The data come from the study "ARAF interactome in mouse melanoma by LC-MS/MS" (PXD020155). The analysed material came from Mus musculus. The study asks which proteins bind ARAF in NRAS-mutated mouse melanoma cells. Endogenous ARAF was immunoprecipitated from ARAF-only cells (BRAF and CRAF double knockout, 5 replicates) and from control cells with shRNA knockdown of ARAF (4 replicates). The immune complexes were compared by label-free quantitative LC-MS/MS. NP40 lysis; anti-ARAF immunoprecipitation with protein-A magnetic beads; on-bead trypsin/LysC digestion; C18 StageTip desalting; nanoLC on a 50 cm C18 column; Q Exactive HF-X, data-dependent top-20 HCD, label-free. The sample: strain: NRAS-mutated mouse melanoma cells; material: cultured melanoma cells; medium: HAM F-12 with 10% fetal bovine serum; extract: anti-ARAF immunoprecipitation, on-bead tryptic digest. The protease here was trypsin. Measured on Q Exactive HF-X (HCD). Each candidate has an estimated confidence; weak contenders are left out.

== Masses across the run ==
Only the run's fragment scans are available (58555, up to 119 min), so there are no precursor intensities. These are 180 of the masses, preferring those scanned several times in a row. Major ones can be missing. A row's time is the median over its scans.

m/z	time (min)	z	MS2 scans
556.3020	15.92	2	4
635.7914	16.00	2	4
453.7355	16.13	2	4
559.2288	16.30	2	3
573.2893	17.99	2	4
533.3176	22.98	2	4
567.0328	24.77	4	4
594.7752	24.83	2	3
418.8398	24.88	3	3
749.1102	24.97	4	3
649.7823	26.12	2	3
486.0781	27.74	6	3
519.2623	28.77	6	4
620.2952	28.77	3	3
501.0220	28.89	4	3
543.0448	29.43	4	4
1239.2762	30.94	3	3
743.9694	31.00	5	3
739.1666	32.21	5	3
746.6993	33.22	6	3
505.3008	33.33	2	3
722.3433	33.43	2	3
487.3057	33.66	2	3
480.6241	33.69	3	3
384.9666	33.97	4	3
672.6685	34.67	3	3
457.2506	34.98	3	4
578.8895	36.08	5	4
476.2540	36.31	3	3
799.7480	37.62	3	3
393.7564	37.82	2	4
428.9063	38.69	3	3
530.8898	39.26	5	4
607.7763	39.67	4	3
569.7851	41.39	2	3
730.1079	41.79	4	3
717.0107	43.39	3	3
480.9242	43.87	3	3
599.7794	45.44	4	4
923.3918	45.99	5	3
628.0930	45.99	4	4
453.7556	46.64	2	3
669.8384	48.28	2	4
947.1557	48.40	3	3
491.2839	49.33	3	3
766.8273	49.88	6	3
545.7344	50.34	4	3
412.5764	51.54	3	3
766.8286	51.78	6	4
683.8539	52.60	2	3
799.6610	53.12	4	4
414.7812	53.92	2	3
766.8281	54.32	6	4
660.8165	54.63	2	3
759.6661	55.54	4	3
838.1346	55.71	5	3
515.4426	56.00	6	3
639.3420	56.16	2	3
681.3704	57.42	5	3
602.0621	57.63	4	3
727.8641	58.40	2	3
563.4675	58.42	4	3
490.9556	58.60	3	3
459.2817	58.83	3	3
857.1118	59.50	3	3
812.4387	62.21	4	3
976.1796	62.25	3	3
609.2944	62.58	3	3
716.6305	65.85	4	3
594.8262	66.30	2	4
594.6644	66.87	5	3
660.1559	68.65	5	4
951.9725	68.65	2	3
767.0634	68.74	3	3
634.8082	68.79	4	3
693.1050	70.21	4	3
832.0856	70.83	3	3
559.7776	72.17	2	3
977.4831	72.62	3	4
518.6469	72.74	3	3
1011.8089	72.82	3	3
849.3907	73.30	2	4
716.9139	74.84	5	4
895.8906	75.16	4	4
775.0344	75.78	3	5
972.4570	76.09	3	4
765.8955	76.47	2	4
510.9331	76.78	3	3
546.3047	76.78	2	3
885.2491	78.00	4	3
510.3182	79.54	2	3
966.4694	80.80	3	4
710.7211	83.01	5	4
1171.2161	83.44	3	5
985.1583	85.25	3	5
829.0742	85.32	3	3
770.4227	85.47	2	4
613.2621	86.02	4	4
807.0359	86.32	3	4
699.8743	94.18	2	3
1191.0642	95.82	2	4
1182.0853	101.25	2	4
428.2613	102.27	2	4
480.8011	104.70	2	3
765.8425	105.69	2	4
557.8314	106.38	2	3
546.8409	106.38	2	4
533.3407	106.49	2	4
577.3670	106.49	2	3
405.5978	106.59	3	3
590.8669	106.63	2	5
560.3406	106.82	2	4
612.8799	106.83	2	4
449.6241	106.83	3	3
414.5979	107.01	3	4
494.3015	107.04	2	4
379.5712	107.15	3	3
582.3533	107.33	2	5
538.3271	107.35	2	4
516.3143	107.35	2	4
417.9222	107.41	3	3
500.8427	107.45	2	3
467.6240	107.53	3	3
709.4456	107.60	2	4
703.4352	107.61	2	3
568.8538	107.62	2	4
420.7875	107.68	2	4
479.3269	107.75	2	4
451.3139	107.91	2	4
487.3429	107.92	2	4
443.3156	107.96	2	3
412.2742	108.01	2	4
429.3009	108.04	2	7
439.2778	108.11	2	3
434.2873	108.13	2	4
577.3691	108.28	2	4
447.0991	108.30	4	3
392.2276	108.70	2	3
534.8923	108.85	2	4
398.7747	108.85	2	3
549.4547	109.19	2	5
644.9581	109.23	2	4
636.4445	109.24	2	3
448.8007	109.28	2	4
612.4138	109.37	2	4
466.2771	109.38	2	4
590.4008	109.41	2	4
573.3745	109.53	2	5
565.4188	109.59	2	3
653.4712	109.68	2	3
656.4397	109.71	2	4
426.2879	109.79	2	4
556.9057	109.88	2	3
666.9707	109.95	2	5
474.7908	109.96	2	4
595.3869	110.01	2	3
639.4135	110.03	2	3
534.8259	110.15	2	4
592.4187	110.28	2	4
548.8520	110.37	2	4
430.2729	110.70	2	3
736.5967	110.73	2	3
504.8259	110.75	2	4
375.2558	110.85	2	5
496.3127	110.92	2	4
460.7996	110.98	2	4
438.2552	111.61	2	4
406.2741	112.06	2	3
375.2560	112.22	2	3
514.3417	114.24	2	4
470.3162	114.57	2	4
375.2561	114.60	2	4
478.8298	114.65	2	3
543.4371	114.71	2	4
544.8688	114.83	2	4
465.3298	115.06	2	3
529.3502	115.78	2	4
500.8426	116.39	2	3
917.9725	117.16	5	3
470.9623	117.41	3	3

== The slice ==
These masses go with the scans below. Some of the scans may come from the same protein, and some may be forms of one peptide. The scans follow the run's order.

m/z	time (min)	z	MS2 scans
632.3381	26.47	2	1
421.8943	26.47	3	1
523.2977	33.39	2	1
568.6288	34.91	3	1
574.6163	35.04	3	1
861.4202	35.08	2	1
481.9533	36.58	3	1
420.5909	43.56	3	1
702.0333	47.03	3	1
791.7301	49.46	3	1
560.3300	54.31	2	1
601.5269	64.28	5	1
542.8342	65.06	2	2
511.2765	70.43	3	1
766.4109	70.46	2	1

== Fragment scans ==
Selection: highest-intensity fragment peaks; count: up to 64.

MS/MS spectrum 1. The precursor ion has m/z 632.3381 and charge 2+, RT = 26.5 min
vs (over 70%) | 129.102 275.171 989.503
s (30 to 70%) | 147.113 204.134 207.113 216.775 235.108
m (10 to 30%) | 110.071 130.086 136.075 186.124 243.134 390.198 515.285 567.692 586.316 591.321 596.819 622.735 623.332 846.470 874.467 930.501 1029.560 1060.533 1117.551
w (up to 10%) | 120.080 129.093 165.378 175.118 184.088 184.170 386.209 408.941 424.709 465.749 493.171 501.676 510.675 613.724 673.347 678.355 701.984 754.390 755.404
Best match: AYVTRSPVDAGK
Reliability: 0.99
From: Carboxymethylenebutenolidase homolog (Cmbl, Q8R1G2)
Labelled peaks: 147.113 = y1, 204.134 = y2, 275.171 = y3, 390.198 = y4, 586.316 = y6, 673.347 = y7, 930.501 = y9, 465.749 = y9 2+, 1029.560 = y10, 515.285 = y10 2+, 596.819 = y11 2+, 235.108 = b2, 591.321 = b5, 678.355 = b6, 874.467 = b8, 989.503 = b9, 1060.533 = b10, 1117.551 = b11, 129.102 = y1-H2O, 130.086 = y1-NH3, 186.124 = y2-H2O, 207.113 = a2, 623.332 = precursor-H2O 2+, 136.075 = immonium Y

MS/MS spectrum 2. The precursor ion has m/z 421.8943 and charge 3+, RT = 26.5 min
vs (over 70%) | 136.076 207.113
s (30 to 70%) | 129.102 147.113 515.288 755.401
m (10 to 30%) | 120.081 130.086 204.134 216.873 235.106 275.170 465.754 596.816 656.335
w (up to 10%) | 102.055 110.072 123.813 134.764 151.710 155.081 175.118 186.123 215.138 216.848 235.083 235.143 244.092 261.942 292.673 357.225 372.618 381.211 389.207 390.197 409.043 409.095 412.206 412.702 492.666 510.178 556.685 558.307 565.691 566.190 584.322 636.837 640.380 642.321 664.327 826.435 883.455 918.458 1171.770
The same neutral mass as scan 1, in a different charge state and at about the same time. The peaks in common include that scan's b2, y1, y2, y3, y4, y9 2+, y10 2+ and y11 2+.
Best match: AYVTRSPVDAGK
Reliability: 0.99
From: Carboxymethylenebutenolidase homolog (Cmbl, Q8R1G2)
Labelled peaks: 147.113 = y1, 204.134 = y2, 275.170 = y3, 390.197 = y4, 465.754 = y9 2+, 515.288 = y10 2+, 596.816 = y11 2+, 235.106 = b2, 129.102 = y1-H2O, 130.086 = y1-NH3, 186.123 = y2-H2O, 207.113 = a2, 244.092 = internal-DAG, 357.225 = internal-VTR, 136.076 = immonium Y

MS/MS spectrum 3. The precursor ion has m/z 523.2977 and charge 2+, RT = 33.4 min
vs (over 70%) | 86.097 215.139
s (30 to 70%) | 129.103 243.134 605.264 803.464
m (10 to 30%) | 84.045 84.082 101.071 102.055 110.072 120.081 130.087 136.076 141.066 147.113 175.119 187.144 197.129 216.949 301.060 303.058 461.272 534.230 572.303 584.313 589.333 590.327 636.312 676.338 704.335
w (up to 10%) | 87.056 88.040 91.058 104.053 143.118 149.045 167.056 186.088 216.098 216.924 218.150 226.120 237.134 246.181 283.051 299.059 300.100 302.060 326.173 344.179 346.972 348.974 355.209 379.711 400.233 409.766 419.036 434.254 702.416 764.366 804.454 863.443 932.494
Best match: LETLQSQVK
Reliability: 0.99
From: DnaJ homolog subfamily C member 10 (Dnajc10, Q9DC23)
Labelled peaks: 147.113 = y1, 246.181 = y2, 461.272 = y4, 589.333 = y5, 702.416 = y6, 803.464 = y7, 932.494 = y8, 243.134 = b2, 344.179 = b3, 129.103 = y1-H2O, 130.087 = y1-NH3, 572.303 = y5-NH3, 326.173 = b3-H2O, 215.139 = a2, 84.045 = immonium E-H2O, 84.082 = immonium K-NH3, 86.097 = immonium L/I, 101.071 = immonium Q, 102.055 = immonium E

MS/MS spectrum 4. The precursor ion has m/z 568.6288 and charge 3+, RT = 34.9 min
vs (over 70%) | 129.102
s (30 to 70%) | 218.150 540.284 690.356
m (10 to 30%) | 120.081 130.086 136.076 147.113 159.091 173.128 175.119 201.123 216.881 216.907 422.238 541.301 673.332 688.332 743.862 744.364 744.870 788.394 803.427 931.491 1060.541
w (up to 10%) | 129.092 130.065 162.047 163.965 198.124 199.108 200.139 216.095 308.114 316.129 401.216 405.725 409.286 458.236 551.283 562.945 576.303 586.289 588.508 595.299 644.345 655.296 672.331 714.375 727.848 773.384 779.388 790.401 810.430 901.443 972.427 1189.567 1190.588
Best match: KSIWEEQINSRDAK
Reliability: 0.99
From: DnaJ homolog subfamily C member 10 (Dnajc10, Q9DC23)
Labelled peaks: 147.113 = y1, 218.150 = y2, 576.303 = y5, 690.356 = y6, 803.427 = y7, 931.491 = y8, 1060.541 = y9, 1189.567 = y10, 595.299 = y10 2+, 688.332 = y11 2+, 744.870 = y12 2+, 788.394 = y13 2+, 644.345 = b5, 773.384 = b6, 901.443 = b7, 743.862 = b12 2+, 779.388 = b13 2+, 129.102 = y1-H2O, 130.086 = y1-NH3, 200.139 = y2-H2O, 201.123 = y2-NH3, 672.331 = y6-H2O, 673.332 = y6-NH3, 586.289 = y10-H2O 2+, 198.124 = b2-H2O, 199.108 = b2-NH3, 562.945 = precursor-NH3 3+, 316.129 = internal-WE, 159.091 = immonium W, 744.364 = b12 2+ iso1

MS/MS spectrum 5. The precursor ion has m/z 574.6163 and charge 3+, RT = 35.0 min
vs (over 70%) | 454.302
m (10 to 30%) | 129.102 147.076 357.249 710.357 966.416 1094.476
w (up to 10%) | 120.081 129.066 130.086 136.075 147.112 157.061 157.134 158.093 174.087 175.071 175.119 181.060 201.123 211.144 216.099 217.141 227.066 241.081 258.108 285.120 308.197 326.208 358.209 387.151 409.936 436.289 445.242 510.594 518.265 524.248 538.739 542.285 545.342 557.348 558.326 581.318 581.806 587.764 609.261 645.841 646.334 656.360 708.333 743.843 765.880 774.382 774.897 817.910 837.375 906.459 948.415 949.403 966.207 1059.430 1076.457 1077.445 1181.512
Best match: SSQEEVRSYSDPPLK
Reliability: 0.99
From: Heterogeneous nuclear ribonucleoprotein F (Hnrnpf, Q9Z2X1)
Labelled peaks: 147.112 = y1, 357.249 = y3, 454.302 = y4, 656.360 = y6, 906.459 = y8, 581.318 = y10 2+, 645.841 = y11 2+, 710.357 = y12 2+, 774.382 = y13 2+, 817.910 = y14 2+, 175.071 = b2, 129.102 = y1-H2O, 130.086 = y1-NH3, 436.289 = y4-H2O, 765.880 = y13-NH3 2+, 157.061 = b2-H2O, 285.120 = b3-H2O, 147.076 = a2, 211.144 = internal-PL, 216.099 = internal-SQ, 258.108 = internal-QE, 308.197 = internal-PPL, 387.151 = internal-QEE, 136.075 = immonium Y

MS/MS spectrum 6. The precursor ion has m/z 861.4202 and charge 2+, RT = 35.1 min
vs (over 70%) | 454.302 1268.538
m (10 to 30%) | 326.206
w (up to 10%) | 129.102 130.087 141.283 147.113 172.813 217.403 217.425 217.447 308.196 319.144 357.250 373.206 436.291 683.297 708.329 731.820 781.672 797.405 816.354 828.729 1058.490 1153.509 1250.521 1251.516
The same neutral mass as scan 5, at another charge and at about the same time. Shared peaks include scan 5's y1, y3 and y4.
Best match: SSQEEVRSYSDPPLK
Reliability: 0.90
From: Heterogeneous nuclear ribonucleoprotein F (Hnrnpf, Q9Z2X1)
Labelled peaks: 147.113 = y1, 357.250 = y3, 454.302 = y4, 1153.509 = b10, 1268.538 = b11, 683.297 = b12 2+, 731.820 = b13 2+, 129.102 = y1-H2O, 130.087 = y1-NH3, 436.291 = y4-H2O, 1250.521 = b11-H2O, 1251.516 = b11-NH3, 308.196 = internal-PPL

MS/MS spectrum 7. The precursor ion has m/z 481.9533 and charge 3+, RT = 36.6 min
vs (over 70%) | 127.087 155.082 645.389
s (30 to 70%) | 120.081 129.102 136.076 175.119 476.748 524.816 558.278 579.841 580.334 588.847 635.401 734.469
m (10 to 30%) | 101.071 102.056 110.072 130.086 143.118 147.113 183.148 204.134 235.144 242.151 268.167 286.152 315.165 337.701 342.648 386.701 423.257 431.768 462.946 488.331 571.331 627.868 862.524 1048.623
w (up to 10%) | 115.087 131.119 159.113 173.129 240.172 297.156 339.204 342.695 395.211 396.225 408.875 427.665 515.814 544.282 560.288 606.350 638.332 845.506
Best match: GPLQSVQVFGRKK
Reliability: 0.99
From: Small ribosomal subunit protein uS9 (Rps16, P14131)
Labelled peaks: 147.113 = y1, 488.331 = y4, 635.401 = y5, 734.469 = y6, 862.524 = y7, 431.768 = y7 2+, 1048.623 = y9, 524.816 = y9 2+, 588.847 = y10 2+, 645.389 = y11 2+, 462.946 = y12 3+, 155.082 = b2, 268.167 = b3, 396.225 = b4, 129.102 = y1-H2O, 130.086 = y1-NH3, 845.506 = y7-NH3, 423.257 = y7-NH3 2+, 515.814 = y9-H2O 2+, 579.841 = y10-H2O 2+, 580.334 = y10-NH3 2+, 127.087 = a2, 240.172 = a3, 242.151 = internal-LQ, 297.156 = internal-QSV-H2O, 315.165 = internal-QSV, 339.204 = internal-PLQ, 101.071 = immonium Q, 120.081 = immonium F

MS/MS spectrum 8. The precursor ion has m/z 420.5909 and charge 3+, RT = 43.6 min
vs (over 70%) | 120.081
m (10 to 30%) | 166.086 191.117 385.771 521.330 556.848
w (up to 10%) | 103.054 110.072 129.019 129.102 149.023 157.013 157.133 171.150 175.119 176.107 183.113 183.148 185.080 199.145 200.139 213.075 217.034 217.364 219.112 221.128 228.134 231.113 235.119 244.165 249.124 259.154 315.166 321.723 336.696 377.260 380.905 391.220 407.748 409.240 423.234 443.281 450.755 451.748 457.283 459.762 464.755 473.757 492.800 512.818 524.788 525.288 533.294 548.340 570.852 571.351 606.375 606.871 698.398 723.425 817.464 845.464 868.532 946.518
Best match: FAGVDIRVRVK
Reliability: 0.90
From: Small ribosomal subunit protein uS9 (Rps16, P14131)
Labelled peaks: 385.771 = y6 2+, 443.281 = y7 2+, 521.330 = y9 2+, 556.848 = y10 2+, 219.112 = b2, 129.102 = y1-H2O, 377.260 = y6-NH3 2+, 868.532 = y7-NH3, 512.818 = y9-NH3 2+, 548.340 = y10-NH3 2+, 191.117 = a2, 228.134 = internal-AGV, 120.081 = immonium F

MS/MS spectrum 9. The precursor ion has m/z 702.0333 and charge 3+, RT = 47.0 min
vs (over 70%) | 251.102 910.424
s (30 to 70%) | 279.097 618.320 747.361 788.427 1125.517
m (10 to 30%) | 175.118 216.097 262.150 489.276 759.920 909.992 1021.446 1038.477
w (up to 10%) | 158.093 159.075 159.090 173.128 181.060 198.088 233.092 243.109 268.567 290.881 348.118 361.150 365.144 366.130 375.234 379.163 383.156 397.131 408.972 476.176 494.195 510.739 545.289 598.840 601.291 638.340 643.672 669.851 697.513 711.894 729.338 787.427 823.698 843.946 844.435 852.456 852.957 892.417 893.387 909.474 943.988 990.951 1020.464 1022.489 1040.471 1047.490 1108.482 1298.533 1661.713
Best match: ASQNQGPPQPRDVALLQER
Reliability: 0.90
From: Melanoma-associated antigen D1 (Maged1, Q9QYH6)
Labelled peaks: 175.118 = y1, 545.289 = y4, 598.840 = y10 2+, 759.920 = y13 2+, 788.427 = y14 2+, 852.456 = y15 2+, 909.474 = y16 2+, 159.075 = b2, 158.093 = y1-NH3, 843.946 = y15-NH3 2+, 852.957 = y15 2+ iso1
Another precursor seems to contribute: DYSQYEENISR (2+), giving 262.150 = y2, 279.097 = b2, 375.234 = y3, 489.276 = y4, 618.320 = y5, 747.361 = y6, 910.424 = y7, 1038.477 = y8

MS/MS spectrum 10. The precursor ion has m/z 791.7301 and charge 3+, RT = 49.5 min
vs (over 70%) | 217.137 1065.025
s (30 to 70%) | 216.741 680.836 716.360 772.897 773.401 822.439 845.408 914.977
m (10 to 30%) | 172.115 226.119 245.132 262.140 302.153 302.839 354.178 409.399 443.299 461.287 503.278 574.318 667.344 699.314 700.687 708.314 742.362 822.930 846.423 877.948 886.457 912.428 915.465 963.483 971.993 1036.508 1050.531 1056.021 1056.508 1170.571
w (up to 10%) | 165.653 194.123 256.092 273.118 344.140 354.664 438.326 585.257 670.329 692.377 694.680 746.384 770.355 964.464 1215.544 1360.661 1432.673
Best match: MLGENGQVIAPSRESTEAGALDK
Reliability: 0.99
From: Cullin-7 (Cul7, Q8VE73)
Labelled peaks: 262.140 = y2, 503.278 = y5, 574.318 = y6, 1360.661 = y13, 680.836 = y13 2+, 716.360 = y14 2+, 772.897 = y15 2+, 822.439 = y16 2+, 886.457 = y17 2+, 914.977 = y18 2+, 971.993 = y19 2+, 1036.508 = y20 2+, 1065.025 = y21 2+, 245.132 = b2, 302.153 = b3, 964.464 = b19 2+, 1056.508 = b21 2+, 877.948 = y17-NH3 2+, 963.483 = y19-NH3 2+, 1056.021 = y21-H2O 2+, 217.137 = a2, 773.401 = y15 2+ iso1

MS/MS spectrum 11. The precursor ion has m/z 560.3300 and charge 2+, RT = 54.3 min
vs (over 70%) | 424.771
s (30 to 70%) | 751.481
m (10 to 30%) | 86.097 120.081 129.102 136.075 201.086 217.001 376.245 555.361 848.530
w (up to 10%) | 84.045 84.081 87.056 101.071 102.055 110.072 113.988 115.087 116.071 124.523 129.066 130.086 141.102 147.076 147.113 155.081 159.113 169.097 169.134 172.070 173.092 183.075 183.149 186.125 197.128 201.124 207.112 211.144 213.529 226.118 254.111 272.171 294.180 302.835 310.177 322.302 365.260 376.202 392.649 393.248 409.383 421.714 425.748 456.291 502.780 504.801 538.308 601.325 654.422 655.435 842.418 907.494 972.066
Best match: EAAPPVVAIPR
Reliability: 0.99
From: Cullin-7 (Cul7, Q8VE73)
Labelled peaks: 272.171 = y2, 456.291 = y4, 555.361 = y5, 654.422 = y6, 751.481 = y7, 376.245 = y7 2+, 848.530 = y8, 424.771 = y8 2+, 201.086 = b2, 183.075 = b2-H2O, 254.111 = b3-H2O, 102.055 = a1, 173.092 = a2, 141.102 = internal-AP-CO, 169.097 = internal-AP, 169.134 = internal-PV-CO, 183.149 = internal-IP-CO, 197.128 = internal-PV, 211.144 = internal-IP, 294.180 = internal-PPV, 393.248 = internal-PPVV, 84.045 = immonium E-H2O, 86.097 = immonium L/I

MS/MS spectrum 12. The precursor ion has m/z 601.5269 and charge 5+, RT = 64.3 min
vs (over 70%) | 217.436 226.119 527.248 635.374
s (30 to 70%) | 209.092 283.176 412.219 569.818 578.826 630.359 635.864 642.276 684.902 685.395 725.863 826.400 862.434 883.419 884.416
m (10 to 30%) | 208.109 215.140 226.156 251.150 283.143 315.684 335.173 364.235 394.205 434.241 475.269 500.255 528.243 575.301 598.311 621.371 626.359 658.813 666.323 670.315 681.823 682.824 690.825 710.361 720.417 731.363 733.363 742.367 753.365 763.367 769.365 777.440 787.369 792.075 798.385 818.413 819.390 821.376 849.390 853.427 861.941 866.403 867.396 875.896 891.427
Best match: unidentified

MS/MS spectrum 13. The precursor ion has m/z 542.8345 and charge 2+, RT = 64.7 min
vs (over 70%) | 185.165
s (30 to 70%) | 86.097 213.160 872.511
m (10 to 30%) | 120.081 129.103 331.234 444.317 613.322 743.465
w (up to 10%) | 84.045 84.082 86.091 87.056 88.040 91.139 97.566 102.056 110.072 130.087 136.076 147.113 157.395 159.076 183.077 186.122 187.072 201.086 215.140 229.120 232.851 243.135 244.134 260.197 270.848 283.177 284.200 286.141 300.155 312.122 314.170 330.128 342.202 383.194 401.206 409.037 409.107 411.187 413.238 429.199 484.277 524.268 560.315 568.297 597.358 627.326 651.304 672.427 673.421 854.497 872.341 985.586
Best match: VLEAEVLALK
Reliability: 0.99
From: Merlin (Nf2, P46662)
Labelled peaks: 147.113 = y1, 260.197 = y2, 331.234 = y3, 444.317 = y4, 672.427 = y6, 743.465 = y7, 872.511 = y8, 985.586 = y9, 213.160 = b2, 342.202 = b3, 413.238 = b4, 129.103 = y1-H2O, 130.087 = y1-NH3, 854.497 = y8-H2O, 524.268 = b5-H2O, 185.165 = a2, 183.077 = internal-EA-H2O, 201.086 = internal-EA, 215.140 = internal-LE-CO, 229.120 = internal-EV, 243.135 = internal-LE, 300.155 = internal-AEV, 314.170 = internal-LEA, 330.128 = internal-EAE, 429.199 = internal-EAEV, 84.045 = immonium E-H2O, 84.082 = immonium K-NH3, 86.097 = immonium L/I, 102.056 = immonium E

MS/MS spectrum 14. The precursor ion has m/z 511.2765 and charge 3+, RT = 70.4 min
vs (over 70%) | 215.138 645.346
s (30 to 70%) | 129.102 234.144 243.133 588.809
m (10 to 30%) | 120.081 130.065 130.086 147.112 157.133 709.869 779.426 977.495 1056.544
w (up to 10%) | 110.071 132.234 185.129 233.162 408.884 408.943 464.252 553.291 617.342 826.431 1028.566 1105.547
Best match: LELAQELRDMVSK
Reliability: 0.99
From: Cullin-7 (Cul7, Q8VE73)
Labelled peaks: 147.112 = y1, 234.144 = y2, 464.252 = y4, 977.495 = y8, 1105.547 = y9, 553.291 = y9 2+, 588.809 = y10 2+, 645.346 = y11 2+, 709.869 = y12 2+, 243.133 = b2, 129.102 = y1-H2O, 130.086 = y1-NH3, 779.426 = b7-H2O, 215.138 = a2, 157.133 = internal-LA-CO, 185.129 = internal-LA

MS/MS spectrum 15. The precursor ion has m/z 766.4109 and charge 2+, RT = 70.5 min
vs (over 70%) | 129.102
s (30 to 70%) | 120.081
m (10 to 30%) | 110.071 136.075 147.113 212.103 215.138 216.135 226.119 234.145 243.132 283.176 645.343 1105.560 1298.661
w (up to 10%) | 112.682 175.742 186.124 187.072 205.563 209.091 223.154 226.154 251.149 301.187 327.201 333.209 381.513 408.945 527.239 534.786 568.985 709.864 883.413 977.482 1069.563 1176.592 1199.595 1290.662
The same neutral mass as scan 14, in a different charge state and at about the same time. Shared peaks include that scan's b2, y1, y2, y8, y9, y11 2+ and y12 2+.
Best match: LELAQELRDMVSK
Reliability: 0.99
From: Cullin-7 (Cul7, Q8VE73)
Labelled peaks: 147.113 = y1, 234.145 = y2, 333.209 = y3, 977.482 = y8, 1105.560 = y9, 1176.592 = y10, 645.343 = y11 2+, 709.864 = y12 2+, 243.132 = b2, 534.786 = b9 2+, 1199.595 = b10, 1298.661 = b11, 129.102 = y1-H2O, 216.135 = y2-H2O, 215.138 = a2

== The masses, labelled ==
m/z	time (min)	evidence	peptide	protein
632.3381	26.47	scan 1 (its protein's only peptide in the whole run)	AYVTRSPVDAGK	Cmbl (rests on one peptide)
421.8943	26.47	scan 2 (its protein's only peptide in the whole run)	AYVTRSPVDAGK	Cmbl (rests on one peptide)
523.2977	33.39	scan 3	LETLQSQVK	Dnajc10
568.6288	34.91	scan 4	KSIWEEQINSRDAK	Dnajc10
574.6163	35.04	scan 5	SSQEEVRSYSDPPLK	Hnrnpf
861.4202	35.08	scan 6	SSQEEVRSYSDPPLK	Hnrnpf
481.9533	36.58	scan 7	GPLQSVQVFGRKK	Rps16
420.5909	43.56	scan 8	FAGVDIRVRVK	Rps16
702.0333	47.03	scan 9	ASQNQGPPQPRDVALLQER	Maged1
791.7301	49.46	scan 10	MLGENGQVIAPSRESTEAGALDK	Cul7
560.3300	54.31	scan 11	EAAPPVVAIPR	Cul7
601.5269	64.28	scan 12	unlabelled	-
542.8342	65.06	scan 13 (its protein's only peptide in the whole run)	VLEAEVLALK	Nf2 (rests on one peptide)
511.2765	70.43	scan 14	LELAQELRDMVSK	Cul7
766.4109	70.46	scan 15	LELAQELRDMVSK	Cul7

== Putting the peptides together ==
- Scans 3 and 4: 2 peptides of DnaJ homolog subfamily C member 10 (Dnajc10, Q9DC23). These scans cover residues 756-769 and 779-787 of its 793 residues.
- Scans 7 and 8: 2 peptides of Small ribosomal subunit protein uS9 (Rps16, P14131). These scans cover residues 5-17 and 63-73 of its 146 residues.
- Scans 10, 11, 14 and 15: 3 peptides of Cullin-7 (Cul7, Q8VE73). These scans cover residues 80-102, 745-757 and 1086-1096 of its 1689 residues.